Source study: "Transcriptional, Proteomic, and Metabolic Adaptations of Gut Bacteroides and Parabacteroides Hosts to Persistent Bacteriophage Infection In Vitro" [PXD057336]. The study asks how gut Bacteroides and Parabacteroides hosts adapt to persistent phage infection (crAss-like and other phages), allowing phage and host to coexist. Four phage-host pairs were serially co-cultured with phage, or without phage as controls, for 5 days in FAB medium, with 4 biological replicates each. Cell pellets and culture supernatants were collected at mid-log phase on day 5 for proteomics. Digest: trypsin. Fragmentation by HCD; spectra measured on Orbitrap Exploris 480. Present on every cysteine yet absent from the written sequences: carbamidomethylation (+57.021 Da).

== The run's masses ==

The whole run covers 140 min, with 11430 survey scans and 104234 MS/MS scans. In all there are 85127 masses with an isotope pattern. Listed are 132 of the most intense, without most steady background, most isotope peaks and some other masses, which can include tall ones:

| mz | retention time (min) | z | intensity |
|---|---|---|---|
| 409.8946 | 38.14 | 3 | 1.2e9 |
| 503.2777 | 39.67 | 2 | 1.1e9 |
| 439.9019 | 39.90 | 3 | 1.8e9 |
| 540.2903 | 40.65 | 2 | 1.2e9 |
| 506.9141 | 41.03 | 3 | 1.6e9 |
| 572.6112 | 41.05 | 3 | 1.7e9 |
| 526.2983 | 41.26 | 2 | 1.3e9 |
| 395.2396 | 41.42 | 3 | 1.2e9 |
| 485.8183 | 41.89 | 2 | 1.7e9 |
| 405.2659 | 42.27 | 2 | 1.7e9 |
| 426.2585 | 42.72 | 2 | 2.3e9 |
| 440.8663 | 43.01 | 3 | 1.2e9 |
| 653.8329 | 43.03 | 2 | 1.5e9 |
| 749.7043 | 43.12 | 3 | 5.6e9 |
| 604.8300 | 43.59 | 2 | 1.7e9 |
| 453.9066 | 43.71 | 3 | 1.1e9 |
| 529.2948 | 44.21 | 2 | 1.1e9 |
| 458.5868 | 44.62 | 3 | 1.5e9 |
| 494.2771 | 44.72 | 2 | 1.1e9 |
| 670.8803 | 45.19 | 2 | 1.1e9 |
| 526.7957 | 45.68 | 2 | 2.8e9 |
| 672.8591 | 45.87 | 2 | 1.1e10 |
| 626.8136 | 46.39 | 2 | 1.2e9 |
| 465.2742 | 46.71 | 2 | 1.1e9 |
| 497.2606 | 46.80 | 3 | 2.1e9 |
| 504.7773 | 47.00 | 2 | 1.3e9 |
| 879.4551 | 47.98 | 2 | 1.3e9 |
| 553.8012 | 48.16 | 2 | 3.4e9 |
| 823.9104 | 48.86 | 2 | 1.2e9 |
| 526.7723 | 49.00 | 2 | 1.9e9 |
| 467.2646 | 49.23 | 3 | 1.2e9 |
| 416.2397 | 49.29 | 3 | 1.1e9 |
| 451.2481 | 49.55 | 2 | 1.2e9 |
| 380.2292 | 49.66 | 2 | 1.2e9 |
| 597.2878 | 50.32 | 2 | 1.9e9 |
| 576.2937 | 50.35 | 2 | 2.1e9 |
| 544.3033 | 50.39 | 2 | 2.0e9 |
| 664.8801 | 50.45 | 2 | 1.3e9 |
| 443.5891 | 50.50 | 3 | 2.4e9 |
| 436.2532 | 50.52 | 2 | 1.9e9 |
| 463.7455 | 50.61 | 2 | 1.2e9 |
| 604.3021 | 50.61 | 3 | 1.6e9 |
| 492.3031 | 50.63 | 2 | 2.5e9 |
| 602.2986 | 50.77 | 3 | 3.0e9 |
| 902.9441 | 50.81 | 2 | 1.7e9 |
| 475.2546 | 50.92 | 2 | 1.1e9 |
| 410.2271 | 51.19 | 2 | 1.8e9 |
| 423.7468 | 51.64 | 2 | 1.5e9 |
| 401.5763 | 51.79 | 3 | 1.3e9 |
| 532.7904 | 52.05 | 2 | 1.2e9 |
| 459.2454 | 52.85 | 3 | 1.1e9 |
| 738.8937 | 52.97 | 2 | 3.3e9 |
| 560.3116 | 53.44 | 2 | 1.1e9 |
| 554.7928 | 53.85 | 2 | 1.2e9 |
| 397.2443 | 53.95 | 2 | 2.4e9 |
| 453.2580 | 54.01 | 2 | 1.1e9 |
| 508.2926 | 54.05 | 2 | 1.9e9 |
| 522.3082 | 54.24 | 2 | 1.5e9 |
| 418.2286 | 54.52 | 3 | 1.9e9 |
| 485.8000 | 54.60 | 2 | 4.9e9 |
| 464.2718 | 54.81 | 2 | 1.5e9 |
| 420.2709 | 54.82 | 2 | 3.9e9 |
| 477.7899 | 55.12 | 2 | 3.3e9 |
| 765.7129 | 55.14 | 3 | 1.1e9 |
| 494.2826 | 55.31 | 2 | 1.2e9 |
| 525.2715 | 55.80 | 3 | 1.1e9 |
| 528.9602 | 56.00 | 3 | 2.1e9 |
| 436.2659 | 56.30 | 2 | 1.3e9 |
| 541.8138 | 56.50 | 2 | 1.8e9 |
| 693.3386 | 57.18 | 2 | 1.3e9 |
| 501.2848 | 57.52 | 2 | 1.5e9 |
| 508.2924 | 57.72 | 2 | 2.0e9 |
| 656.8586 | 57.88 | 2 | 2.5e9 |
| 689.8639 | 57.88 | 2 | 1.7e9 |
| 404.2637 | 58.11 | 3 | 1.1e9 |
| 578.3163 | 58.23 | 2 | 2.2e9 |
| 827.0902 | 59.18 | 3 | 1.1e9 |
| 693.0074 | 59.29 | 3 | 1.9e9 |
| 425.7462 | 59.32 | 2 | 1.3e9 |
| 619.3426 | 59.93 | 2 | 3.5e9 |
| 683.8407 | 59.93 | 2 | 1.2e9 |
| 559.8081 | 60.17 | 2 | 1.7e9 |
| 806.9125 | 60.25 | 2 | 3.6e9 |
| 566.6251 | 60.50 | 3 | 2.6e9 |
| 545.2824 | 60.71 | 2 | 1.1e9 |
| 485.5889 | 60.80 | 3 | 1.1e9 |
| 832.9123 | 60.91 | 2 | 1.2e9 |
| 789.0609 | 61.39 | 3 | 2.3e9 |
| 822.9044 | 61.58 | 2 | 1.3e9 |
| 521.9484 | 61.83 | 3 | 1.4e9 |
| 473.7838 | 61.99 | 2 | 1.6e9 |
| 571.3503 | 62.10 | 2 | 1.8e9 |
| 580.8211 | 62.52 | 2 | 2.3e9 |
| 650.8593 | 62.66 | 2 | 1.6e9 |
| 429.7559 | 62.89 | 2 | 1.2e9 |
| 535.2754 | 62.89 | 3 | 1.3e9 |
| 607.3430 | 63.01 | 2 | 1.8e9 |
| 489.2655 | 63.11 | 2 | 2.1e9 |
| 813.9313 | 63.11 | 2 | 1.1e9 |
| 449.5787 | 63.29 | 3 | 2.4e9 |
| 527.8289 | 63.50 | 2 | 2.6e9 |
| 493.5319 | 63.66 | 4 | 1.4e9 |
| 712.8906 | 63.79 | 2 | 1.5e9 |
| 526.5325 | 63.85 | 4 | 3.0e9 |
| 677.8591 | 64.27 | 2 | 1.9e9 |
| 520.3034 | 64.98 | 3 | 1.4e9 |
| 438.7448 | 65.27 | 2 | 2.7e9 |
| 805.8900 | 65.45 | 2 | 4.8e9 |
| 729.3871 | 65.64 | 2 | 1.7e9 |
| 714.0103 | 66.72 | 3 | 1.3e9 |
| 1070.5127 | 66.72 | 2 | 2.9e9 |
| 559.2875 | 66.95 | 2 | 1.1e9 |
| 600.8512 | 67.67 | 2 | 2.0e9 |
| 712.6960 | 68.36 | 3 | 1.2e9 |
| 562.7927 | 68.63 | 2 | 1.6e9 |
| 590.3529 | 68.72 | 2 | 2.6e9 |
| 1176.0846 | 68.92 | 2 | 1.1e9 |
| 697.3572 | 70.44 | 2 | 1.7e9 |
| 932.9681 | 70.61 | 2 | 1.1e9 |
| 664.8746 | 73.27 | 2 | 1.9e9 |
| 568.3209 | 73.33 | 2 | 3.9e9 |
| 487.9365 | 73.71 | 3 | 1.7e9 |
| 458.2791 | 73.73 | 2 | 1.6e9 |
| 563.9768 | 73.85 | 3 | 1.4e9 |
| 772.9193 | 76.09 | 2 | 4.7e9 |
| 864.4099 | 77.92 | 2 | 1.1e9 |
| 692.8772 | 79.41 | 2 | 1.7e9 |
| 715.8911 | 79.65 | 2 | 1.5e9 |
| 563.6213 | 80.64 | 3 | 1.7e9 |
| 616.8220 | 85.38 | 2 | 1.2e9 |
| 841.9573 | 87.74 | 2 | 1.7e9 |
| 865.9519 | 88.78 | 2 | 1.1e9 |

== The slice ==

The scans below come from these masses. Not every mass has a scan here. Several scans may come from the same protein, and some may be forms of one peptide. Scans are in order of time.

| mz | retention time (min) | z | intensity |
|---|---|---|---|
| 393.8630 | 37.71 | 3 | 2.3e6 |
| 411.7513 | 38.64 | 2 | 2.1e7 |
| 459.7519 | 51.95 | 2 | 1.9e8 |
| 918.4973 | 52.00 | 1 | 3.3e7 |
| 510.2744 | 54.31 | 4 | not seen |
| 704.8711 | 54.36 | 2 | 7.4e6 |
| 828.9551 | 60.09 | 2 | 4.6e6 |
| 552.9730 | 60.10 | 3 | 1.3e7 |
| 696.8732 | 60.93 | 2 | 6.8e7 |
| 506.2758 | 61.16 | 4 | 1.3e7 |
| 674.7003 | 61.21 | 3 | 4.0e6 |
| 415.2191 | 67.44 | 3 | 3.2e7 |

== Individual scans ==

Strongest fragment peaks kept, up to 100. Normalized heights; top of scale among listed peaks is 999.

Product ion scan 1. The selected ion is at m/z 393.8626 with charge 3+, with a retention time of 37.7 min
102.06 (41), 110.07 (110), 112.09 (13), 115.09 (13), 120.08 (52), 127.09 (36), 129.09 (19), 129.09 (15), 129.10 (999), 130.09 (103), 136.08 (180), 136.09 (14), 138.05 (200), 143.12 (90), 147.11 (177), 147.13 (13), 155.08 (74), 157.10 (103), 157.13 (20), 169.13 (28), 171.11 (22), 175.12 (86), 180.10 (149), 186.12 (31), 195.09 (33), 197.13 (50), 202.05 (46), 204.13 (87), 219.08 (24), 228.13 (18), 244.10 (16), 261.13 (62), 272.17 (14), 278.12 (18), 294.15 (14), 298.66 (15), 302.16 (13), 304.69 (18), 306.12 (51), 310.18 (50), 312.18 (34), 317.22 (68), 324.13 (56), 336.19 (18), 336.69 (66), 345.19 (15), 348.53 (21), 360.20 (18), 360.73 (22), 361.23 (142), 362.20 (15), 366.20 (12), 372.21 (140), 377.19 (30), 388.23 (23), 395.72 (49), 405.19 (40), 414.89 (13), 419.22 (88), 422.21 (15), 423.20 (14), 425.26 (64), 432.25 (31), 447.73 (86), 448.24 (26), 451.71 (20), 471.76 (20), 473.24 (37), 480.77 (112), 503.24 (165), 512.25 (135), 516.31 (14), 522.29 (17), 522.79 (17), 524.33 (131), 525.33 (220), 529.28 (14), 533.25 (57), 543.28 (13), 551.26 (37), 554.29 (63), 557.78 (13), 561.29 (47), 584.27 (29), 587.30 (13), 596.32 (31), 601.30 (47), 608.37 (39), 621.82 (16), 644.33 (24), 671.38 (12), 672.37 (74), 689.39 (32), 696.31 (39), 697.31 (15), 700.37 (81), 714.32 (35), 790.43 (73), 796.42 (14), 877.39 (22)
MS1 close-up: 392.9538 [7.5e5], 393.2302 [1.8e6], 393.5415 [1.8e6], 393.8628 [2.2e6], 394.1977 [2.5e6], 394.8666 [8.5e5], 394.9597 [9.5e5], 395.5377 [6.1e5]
Assignments: 102.06 (imm E), 110.07 (imm H), 129.10 (a2), 130.09 (y1-NH3), 136.08 (imm Y), 147.11 (y1), 157.10 (b2), 195.09 (internal GH), 228.13 (internal VQ), 294.15 (internal GHV), 306.12 (internal EGH-H2O), 310.18 (y2), 324.13 (internal EGH), 419.22 (y6²⁺), 422.21 (internal GHVQ), 423.20 (internal VEGH), 447.73 (y7²⁺), 473.24 (y3), 503.24 (y8-H2O²⁺), 512.25 (y8²⁺), 561.29 (b6-H2O), 584.27 (y4-NH3), 601.30 (y4), 700.37 (y5)
Hits:
1) GVEGHVQYYK, strong
Looks chimeric with: AM(+15.99)GITKEDIGK [z=3] - 204.13 (y2), 219.08 (b2), 317.22 (y3), 432.25 (y4), 689.39 (y6), 790.43 (y7)

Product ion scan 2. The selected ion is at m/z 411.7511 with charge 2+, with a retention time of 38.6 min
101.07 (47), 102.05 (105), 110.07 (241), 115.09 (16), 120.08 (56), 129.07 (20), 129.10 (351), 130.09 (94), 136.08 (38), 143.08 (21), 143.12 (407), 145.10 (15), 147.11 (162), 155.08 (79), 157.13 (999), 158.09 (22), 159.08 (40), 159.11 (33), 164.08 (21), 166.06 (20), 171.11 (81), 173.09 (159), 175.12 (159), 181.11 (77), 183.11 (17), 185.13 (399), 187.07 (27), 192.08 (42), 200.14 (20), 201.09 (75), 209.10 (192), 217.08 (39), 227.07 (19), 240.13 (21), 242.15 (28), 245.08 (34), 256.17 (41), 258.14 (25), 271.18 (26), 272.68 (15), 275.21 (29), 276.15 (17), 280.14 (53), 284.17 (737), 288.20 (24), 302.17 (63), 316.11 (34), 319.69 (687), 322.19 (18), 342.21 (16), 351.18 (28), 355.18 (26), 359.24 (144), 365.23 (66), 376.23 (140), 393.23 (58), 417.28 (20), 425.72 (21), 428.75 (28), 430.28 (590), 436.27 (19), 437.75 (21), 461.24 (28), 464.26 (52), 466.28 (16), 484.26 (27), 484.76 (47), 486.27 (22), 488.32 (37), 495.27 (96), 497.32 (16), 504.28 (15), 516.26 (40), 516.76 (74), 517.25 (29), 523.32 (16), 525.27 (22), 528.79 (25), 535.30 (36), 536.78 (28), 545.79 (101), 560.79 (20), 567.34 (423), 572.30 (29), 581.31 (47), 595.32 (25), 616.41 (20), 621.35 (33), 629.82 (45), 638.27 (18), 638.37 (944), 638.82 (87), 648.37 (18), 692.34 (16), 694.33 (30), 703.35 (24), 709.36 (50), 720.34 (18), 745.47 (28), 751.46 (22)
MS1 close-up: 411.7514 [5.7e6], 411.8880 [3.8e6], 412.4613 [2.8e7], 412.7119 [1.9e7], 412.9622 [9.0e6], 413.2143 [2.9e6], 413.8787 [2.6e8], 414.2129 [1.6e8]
Assignments: 110.07 (imm H), 115.09 (internal AA-CO), 143.08 (internal AA), 157.13 (a2), 158.09 (y1-NH3), 175.12 (y1), 181.11 (internal AH-CO), 185.13 (b2), 209.10 (internal AH), 256.17 (b3), 271.18 (y2-NH3), 280.14 (internal AHA), 284.17 (y5²⁺), 288.20 (y2), 319.69 (y6²⁺), 322.19 (internal IAH), 342.21 (y3-NH3), 351.18 (internal AHAA), 359.24 (y3), 365.23 (a4), 376.23 (y7²⁺), 393.23 (b4), 430.28 (y4), 436.27 (a5), 464.26 (b5), 535.30 (b6), 567.34 (y5), 621.35 (y6-NH3), 638.37 (y6), 751.46 (y7)
Hits:
1) AIAHAAIR, very strong

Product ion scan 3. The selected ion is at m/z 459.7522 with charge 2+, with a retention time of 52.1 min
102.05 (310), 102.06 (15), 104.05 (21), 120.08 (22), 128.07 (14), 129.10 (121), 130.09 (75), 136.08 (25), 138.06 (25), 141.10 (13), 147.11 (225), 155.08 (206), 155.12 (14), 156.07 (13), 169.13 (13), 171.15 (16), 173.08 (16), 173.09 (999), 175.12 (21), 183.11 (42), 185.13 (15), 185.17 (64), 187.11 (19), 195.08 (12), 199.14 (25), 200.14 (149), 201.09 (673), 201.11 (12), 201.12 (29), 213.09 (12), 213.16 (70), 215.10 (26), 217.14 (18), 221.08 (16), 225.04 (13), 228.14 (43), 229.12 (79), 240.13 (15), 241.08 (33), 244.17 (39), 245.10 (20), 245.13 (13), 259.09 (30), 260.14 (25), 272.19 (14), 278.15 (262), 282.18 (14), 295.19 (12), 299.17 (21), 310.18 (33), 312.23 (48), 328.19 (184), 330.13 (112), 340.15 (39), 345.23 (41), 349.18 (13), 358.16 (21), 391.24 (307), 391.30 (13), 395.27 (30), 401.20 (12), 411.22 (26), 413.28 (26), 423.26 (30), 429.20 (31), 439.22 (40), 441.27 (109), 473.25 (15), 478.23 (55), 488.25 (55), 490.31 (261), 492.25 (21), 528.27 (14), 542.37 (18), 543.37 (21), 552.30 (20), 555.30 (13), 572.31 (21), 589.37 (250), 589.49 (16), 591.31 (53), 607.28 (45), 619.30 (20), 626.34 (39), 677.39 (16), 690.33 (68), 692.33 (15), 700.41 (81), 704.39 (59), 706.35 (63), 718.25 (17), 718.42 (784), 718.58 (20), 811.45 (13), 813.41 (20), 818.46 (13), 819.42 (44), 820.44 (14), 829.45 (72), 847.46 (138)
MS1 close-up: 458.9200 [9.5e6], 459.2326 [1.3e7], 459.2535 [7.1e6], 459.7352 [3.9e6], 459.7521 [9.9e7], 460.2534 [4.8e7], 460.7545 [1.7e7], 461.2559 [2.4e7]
Assignments: 102.05 (imm E), 104.05 (imm M), 129.10 (y1-H2O), 130.09 (y1-NH3), 147.11 (y1), 171.15 (internal VV-CO), 173.09 (a2), 185.17 (internal VL-CO), 199.14 (internal VV), 201.09 (b2), 201.12 (internal EV-CO), 213.16 (internal VL), 229.12 (internal EV), 241.08 (internal EE-H2O), 259.09 (internal EE), 260.14 (y2-H2O), 278.15 (y2), 295.19 (y5²⁺), 310.18 (internal EVV-H2O), 312.23 (internal VVL), 328.19 (internal EVV), 330.13 (b3), 340.15 (internal EEV-H2O), 358.16 (internal EEV), 391.24 (y3), 441.27 (internal EVVL), 490.31 (y4), 528.27 (b5), 589.37 (y5), 700.41 (y6-H2O), 718.42 (y6), 829.45 (y7-H2O), 847.46 (y7)
Hits:
1) AEEVVLMK, very strong
Looks chimeric with: NLAMPM(+15.99)PK [z=2] - 228.14 (b2), 244.17 (y2), 299.17 (b3), 488.25 (y4), 619.30 (y5), 690.33 (y6)

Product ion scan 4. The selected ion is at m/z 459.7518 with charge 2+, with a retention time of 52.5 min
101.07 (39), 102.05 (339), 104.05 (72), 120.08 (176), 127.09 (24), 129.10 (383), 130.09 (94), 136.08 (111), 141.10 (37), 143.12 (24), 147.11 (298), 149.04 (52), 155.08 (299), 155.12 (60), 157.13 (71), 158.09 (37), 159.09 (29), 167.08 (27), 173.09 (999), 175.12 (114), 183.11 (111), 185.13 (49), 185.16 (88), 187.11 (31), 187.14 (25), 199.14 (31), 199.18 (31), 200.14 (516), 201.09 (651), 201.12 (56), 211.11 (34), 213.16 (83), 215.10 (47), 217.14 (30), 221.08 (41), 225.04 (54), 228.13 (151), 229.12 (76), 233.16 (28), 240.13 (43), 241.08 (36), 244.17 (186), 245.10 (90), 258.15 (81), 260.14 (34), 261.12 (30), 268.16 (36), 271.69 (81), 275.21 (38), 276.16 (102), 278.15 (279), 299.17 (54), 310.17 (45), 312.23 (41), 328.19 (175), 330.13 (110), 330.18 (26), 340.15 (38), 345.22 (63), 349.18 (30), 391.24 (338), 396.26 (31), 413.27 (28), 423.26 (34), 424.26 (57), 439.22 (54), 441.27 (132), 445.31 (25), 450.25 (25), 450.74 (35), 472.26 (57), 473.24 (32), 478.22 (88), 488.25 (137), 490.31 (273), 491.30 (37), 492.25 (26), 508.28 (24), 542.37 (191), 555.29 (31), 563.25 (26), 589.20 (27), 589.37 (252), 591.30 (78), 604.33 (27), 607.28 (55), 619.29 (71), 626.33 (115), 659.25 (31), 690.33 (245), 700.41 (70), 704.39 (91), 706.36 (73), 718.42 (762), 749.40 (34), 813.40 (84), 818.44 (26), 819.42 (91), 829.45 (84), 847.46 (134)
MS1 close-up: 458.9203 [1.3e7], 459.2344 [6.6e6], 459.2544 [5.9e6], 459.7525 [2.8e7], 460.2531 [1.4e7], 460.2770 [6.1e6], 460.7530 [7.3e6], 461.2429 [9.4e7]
The same precursor as scan 3 and at about the same time. Recurring here: that scan's b3, y1, y2, y3, y4, y5, y6 and y7.
Assignments: 102.05 (imm E), 104.05 (imm M), 129.10 (y1-H2O), 130.09 (y1-NH3), 147.11 (y1), 173.09 (a2), 185.16 (internal VL-CO), 199.14 (internal VV), 201.09 (b2), 201.12 (internal EV-CO), 211.11 (internal EV-H2O), 213.16 (internal VL), 229.12 (internal EV), 260.14 (y2-H2O), 261.12 (y2-NH3), 278.15 (y2), 310.17 (internal EVV-H2O), 312.23 (internal VVL), 328.19 (internal EVV), 330.13 (b3), 391.24 (y3), 441.27 (internal EVVL), 450.74 (prec-H2O²⁺), 490.31 (y4), 589.37 (y5), 718.42 (y6), 829.45 (y7-H2O), 847.46 (y7)
Hits:
1) AEEVVLMK, very strong
Looks chimeric with: NLAMPM(+15.99)PK [z=2] - 228.13 (b2), 244.17 (y2), 299.17 (b3), 488.25 (y4), 619.29 (y5), 690.33 (y6)

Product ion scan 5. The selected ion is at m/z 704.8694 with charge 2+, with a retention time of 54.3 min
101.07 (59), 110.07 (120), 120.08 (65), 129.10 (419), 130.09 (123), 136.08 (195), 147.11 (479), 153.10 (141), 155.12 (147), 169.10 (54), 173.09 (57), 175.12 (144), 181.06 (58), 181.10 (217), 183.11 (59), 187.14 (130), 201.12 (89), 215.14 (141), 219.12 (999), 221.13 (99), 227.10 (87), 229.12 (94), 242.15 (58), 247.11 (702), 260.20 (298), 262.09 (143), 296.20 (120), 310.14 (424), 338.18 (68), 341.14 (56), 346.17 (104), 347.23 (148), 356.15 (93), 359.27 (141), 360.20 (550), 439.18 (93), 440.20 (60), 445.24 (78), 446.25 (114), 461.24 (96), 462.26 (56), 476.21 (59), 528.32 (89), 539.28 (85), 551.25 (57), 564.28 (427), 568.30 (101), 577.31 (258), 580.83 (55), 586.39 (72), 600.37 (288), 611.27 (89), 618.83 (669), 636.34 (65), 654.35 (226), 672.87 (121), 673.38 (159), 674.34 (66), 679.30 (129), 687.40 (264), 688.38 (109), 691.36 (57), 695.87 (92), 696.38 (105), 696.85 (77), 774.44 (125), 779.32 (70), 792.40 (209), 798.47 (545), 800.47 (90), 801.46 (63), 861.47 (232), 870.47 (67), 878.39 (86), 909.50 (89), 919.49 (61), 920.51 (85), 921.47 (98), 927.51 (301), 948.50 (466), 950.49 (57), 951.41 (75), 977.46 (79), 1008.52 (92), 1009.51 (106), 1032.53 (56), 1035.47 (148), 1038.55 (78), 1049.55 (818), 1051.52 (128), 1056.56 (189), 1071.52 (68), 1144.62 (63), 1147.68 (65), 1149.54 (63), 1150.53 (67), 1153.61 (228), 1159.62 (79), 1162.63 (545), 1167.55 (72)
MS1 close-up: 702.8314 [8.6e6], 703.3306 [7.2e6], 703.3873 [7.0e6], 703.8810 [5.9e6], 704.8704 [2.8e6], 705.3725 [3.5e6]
Assignments: 129.10 (y1-H2O), 130.09 (y1-NH3), 147.11 (y1), 183.11 (b2-CH4SO), 219.12 (a2), 247.11 (b2), 260.20 (y2), 296.20 (b3-CH4SO), 347.23 (y3), 360.20 (b3), 461.24 (b4), 600.37 (y6), 672.87 (prec-CH4SO²⁺), 673.38 (prec-CH4SO²⁺ iso1), 687.40 (y7), 695.87 (prec-H2O²⁺), 696.38 (prec-H2O²⁺ iso1), 774.44 (y8), 861.47 (y9), 948.50 (y10), 1049.55 (y11), 1144.62 (y12-H2O), 1149.54 (b12), 1150.53 (b12 iso1), 1162.63 (y12)
Hits:
1) M(+15.99)VLTSSSSPGVSLK, very strong

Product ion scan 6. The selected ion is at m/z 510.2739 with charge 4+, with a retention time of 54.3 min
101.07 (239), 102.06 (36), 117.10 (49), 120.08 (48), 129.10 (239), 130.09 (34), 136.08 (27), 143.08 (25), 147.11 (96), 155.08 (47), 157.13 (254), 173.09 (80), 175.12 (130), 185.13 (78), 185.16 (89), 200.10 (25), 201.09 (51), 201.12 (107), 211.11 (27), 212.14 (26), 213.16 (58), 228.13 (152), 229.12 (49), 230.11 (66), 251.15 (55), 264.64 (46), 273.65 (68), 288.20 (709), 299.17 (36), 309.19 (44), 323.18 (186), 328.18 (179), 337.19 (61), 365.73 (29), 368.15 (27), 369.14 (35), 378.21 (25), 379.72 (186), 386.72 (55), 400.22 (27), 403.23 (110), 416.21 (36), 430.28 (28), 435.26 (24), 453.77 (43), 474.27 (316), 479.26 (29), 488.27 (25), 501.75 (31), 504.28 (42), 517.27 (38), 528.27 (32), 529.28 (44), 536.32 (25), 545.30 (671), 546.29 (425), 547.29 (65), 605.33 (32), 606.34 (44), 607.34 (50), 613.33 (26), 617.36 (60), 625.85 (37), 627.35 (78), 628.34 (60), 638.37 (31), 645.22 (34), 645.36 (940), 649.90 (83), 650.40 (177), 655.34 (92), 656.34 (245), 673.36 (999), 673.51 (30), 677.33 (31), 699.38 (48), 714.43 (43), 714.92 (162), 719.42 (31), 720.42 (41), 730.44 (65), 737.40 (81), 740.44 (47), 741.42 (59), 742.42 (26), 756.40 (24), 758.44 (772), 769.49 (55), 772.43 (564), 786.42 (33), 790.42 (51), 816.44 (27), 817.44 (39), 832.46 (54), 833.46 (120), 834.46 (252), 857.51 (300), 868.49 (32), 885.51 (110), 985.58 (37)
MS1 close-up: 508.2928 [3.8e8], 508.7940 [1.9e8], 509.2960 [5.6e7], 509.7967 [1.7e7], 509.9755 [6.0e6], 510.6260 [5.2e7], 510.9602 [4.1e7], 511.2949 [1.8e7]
Against scan 2, this peptide measures about 1215.58 Da heavier. Recurring here: that scan's y1, y2, y4 and y6.
Assignments: 102.06 (imm E), 173.09 (a2), 175.12 (y1), 201.09 (b2), 288.20 (y2), 430.28 (y4), 504.28 (y14³⁺), 528.27 (b5), 613.33 (y17³⁺), 625.85 (y12²⁺), 638.37 (y6)
Hits:
1) AEEVVLM(+15.99)KGNEAIAHAAIR, strong
Looks chimeric with: KTSTQVLVQAADLR [z=3] - 403.23 (y3), 474.27 (y4), 545.30 (y5), 645.36 (b6), 673.36 (y6), 758.44 (b7), 772.43 (y7), 857.51 (b8), 885.51 (y8)

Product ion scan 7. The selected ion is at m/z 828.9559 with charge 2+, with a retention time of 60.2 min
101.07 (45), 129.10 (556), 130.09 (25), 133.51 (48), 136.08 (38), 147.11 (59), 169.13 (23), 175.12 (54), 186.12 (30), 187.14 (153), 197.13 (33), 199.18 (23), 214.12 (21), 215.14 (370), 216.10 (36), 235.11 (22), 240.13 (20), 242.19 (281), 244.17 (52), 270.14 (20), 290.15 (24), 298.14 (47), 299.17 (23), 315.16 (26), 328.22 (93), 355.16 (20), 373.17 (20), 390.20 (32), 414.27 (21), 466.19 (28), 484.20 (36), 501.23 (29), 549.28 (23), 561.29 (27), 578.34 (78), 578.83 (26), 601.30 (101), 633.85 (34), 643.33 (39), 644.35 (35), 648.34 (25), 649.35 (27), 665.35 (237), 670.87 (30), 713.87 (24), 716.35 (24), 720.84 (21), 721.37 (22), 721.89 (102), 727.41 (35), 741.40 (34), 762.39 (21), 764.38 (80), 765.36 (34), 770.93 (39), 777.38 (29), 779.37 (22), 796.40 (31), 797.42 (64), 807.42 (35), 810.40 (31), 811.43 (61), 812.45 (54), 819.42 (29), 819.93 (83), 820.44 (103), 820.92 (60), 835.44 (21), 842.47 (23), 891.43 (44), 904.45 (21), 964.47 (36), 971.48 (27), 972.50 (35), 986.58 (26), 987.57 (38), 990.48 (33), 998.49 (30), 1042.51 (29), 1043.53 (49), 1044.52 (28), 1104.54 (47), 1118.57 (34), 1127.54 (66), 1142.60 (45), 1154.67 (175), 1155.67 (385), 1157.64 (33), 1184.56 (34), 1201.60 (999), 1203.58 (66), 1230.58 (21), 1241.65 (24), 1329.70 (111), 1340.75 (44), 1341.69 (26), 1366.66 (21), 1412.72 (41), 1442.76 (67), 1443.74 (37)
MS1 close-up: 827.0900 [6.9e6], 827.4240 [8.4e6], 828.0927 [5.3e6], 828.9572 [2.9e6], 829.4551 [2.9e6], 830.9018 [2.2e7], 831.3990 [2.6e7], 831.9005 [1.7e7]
Assignments: 175.12 (y1), 187.14 (a2), 197.13 (b2-H2O), 215.14 (b2), 328.22 (b3), 549.28 (y4), 601.30 (y10²⁺), 648.34 (y5), 665.35 (y11²⁺), 721.89 (y12²⁺), 777.38 (y6), 820.44 (prec-NH3²⁺), 891.43 (y7), 972.50 (y8-H2O), 1104.54 (y9), 1184.56 (y10-NH3), 1201.60 (y10), 1329.70 (y11), 1442.76 (y12)
Hits:
1) TIIKPNVNEVTWSR, very strong

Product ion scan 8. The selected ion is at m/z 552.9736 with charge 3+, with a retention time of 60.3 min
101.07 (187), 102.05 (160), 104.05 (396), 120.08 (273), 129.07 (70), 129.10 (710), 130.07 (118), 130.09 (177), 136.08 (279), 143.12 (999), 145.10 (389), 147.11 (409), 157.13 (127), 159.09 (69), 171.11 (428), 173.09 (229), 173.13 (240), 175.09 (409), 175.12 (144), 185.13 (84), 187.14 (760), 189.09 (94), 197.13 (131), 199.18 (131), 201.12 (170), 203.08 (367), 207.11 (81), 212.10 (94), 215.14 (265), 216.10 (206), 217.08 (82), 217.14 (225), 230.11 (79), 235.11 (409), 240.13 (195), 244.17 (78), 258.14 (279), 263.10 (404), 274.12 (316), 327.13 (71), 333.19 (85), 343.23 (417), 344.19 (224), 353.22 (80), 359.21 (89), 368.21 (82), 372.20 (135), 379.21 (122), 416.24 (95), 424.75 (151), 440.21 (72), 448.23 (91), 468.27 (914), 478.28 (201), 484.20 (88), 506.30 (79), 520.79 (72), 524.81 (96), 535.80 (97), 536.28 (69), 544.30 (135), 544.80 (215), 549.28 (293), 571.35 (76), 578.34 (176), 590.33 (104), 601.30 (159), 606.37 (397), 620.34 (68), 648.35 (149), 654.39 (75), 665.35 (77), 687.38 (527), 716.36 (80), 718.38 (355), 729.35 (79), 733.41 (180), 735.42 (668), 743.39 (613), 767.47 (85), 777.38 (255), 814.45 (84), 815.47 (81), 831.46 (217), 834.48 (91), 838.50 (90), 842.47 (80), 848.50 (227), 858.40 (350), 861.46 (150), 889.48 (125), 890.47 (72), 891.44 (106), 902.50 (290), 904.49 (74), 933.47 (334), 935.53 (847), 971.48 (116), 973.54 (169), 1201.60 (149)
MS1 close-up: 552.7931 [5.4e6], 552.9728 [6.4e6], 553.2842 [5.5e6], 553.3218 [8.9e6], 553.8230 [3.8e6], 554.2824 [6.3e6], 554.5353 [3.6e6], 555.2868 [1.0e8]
Same neutral mass as scan 7, in a different charge state and at about the same time. The peaks in common include scan 7's y1, y4, y5, y6, y7, y10, y10²⁺ and y11²⁺.
Assignments: 102.05 (imm E), 159.09 (imm W), 175.12 (y1), 187.14 (a2), 197.13 (b2-H2O), 215.14 (b2), 448.23 (y3), 549.28 (y4), 601.30 (y10²⁺), 648.35 (y5), 665.35 (y11²⁺), 777.38 (y6), 891.44 (y7), 1201.60 (y10)
Hits:
1) TIIKPNVNEVTWSR, strong
Looks chimeric with: MAALM(+15.99)EVPVK [z=2] - 147.11 (y1), 203.08 (b2), 274.12 (b3), 343.23 (y3), 571.35 (y5), 718.38 (y6), 831.46 (y7), 902.50 (y8), 973.54 (y9)

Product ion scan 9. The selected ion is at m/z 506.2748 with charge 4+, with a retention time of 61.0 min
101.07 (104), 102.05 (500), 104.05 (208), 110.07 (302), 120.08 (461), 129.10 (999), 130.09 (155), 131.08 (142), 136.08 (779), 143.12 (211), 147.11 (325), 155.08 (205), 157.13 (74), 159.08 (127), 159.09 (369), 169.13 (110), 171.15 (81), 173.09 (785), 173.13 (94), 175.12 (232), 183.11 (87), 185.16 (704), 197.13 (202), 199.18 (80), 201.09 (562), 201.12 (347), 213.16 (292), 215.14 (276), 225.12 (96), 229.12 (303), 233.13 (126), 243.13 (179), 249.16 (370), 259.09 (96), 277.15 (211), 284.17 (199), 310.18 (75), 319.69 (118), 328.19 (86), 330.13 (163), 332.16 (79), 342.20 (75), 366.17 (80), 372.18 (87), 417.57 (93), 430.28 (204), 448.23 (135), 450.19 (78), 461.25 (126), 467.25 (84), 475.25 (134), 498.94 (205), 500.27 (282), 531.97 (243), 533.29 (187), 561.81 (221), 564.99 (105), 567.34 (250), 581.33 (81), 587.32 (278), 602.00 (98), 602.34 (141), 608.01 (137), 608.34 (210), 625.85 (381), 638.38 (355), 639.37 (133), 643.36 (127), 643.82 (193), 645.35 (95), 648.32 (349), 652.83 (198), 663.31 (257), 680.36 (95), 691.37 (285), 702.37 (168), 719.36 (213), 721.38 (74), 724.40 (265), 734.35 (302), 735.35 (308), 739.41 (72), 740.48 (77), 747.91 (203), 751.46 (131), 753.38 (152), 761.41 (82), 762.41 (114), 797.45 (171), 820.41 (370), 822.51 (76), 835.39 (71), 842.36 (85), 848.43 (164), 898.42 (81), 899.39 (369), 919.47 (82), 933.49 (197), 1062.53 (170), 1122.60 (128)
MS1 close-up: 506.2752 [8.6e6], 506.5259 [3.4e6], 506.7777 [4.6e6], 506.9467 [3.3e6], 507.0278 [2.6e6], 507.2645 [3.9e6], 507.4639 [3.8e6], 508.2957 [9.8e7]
Relative to scan 6, this peptide measures about 16.00 Da lighter. Recurring here: scan 6's b2, y1, y4, y6 and y12²⁺. Moved by the same mass, divided by the ion's charge: that scan's y14³⁺ to 498.94, y17³⁺ to 608.01.
Assignments: 102.05 (imm E), 104.05 (imm M), 110.07 (imm H), 173.09 (a2), 175.12 (y1), 201.09 (b2), 284.17 (y5²⁺), 310.18 (internal EVV-H2O), 319.69 (y6²⁺), 328.19 (internal EVV), 330.13 (b3), 417.57 (y12³⁺), 430.28 (y4), 461.25 (y13³⁺), 498.94 (y14³⁺), 531.97 (y15³⁺), 533.29 (y10²⁺), 561.81 (y11²⁺), 564.99 (y16³⁺), 567.34 (y5), 608.01 (y17³⁺), 608.34 (y17³⁺ iso1), 625.85 (y12²⁺), 638.38 (y6), 691.37 (y13²⁺), 739.41 (y14-NH3²⁺), 747.91 (y14²⁺), 751.46 (y7), 797.45 (y15²⁺), 1122.60 (y11)
Hits:
1) AEEVVLMKGNEAIAHAAIR, very strong
Looks chimeric with: IVELELTADEKEK [z=3] - 147.11 (y1), 213.16 (b2), 342.20 (b3), 648.32 (y5), 719.36 (y6), 820.41 (y7), 933.49 (y8), 1062.53 (y9)

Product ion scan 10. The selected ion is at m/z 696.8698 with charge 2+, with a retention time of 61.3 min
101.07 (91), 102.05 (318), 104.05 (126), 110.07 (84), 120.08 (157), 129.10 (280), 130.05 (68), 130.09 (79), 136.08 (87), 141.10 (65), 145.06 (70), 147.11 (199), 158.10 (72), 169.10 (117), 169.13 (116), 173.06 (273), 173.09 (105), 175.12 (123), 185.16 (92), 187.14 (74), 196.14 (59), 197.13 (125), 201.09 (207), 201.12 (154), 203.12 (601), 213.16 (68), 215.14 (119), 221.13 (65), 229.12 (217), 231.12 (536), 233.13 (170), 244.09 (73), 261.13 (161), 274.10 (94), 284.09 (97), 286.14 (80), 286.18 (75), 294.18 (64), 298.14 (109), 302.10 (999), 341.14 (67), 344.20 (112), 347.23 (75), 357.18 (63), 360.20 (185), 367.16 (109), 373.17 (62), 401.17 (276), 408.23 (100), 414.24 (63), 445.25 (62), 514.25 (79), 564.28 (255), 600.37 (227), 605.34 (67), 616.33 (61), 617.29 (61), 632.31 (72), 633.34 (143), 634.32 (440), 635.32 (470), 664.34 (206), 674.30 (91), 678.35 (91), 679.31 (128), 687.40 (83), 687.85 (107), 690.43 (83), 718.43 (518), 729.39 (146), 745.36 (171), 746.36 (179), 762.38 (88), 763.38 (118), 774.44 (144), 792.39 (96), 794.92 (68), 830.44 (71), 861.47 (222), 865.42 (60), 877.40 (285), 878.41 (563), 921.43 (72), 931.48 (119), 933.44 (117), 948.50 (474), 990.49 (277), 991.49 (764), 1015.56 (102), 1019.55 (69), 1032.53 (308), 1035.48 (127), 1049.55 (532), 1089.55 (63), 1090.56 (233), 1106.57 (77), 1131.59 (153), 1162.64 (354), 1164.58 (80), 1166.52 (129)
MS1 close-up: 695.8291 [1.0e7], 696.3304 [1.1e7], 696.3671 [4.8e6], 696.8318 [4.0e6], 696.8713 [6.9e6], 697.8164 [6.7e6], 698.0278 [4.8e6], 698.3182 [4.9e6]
Against scan 5, this peptide measures about 16.00 Da lighter. Shared peaks include scan 5's y3, y6, y7, y8, y9, y10, y11 and y12. Shifted by that mass: scan 5's b2 to 231.12, b3 to 344.20, b4 to 445.25.
Assignments: 104.05 (imm M), 129.10 (y1-H2O), 130.09 (y1-NH3), 147.11 (y1), 203.12 (a2), 231.12 (b2), 344.20 (b3), 347.23 (y3), 445.25 (b4), 600.37 (y6), 687.40 (y7), 774.44 (y8), 861.47 (y9), 931.48 (y10-NH3), 948.50 (y10), 1032.53 (y11-NH3), 1049.55 (y11), 1162.64 (y12)
Hits:
1) MVLTSSSSPGVSLK, strong
Looks chimeric with: DGEVLDQPENFK [z=2] - 173.06 (b2), 294.18 (y2), 302.10 (b3), 401.17 (b4), 408.23 (y3), 514.25 (b5), 634.32 (y5), 762.38 (y6), 877.40 (y7), 990.49 (y8), 1089.55 (y9)

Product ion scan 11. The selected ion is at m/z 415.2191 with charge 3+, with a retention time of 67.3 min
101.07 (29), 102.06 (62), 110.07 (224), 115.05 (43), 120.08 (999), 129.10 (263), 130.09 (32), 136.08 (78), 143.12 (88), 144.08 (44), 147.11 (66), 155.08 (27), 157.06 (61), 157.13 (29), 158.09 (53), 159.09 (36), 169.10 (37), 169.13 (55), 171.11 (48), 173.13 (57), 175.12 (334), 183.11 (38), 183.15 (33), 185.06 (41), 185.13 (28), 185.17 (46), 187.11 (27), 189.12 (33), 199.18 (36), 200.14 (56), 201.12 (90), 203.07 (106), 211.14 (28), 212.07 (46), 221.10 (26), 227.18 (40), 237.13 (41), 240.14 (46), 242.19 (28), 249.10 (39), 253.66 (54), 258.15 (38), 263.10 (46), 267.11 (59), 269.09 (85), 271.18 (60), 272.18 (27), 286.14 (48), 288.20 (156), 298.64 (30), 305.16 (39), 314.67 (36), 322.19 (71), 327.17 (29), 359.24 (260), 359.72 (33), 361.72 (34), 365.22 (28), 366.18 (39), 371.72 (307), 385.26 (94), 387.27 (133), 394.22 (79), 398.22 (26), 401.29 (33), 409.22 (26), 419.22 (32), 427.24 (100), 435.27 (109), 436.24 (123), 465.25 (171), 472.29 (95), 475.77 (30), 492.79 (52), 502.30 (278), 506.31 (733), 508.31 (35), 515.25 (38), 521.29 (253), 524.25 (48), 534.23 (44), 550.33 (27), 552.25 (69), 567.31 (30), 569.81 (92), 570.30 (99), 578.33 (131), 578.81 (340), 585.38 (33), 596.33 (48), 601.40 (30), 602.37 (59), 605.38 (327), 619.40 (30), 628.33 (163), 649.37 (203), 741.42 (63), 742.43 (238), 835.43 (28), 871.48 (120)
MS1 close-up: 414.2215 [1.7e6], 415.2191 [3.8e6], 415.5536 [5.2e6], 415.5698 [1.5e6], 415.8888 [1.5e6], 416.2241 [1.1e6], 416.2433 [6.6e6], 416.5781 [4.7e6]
Assignments: 110.07 (imm H), 120.08 (imm F), 158.09 (y1-NH3), 175.12 (y1), 185.06 (b2-H2O), 203.07 (b2), 253.66 (y4²⁺), 271.18 (y2-NH3), 288.20 (y2), 409.22 (prec-H2O³⁺), 435.27 (y3), 492.79 (y8²⁺), 506.31 (y4), 521.29 (y9²⁺)
Hits:
1) DSGHILDAFLR, strong
2) DSGIHLDAFLR, very weak
The order of two neighbouring residues is in doubt.

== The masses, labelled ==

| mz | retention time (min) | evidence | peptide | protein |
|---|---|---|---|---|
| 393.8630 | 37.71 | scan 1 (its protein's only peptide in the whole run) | GVEGHVQYYK | DUF3298 domain-containing protein (A0AAQ0LTD3) (rests on one peptide) |
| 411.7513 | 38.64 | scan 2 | AIAHAAIR | vorB |
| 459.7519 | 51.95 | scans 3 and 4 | AEEVVLMK | vorB |
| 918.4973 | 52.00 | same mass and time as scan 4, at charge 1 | AEEVVLMK | vorB |
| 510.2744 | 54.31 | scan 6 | AEEVVLM(+15.99)KGNEAIAHAAIR | vorB |
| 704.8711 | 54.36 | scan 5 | M(+15.99)VLTSSSSPGVSLK | vorB |
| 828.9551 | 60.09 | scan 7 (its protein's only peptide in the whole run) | TIIKPNVNEVTWSR | Colicin I receptor (A0A6N2V8P1) (rests on one peptide) |
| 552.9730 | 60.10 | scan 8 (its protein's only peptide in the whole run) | TIIKPNVNEVTWSR | Colicin I receptor (A0A6N2V8P1) (rests on one peptide) |
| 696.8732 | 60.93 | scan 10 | MVLTSSSSPGVSLK | vorB |
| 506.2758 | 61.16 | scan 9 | AEEVVLMKGNEAIAHAAIR | vorB |
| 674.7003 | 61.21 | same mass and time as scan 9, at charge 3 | AEEVVLMKGNEAIAHAAIR | vorB |
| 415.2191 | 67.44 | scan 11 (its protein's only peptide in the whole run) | DSGHILDAFLR | Uncharacterized protein (Q8G9E0) (rests on one peptide) |

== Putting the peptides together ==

- Scans 2, 3, 4, 5, 6, 9 and 10: 4 peptides of 3-methyl-2-oxobutanoate dehydrogenase subunit VorB (vorB, A0A3E4ILB0, Bacteroides intestinalis). These scans cover residues 2-20 and 76-89 of its 361 residues.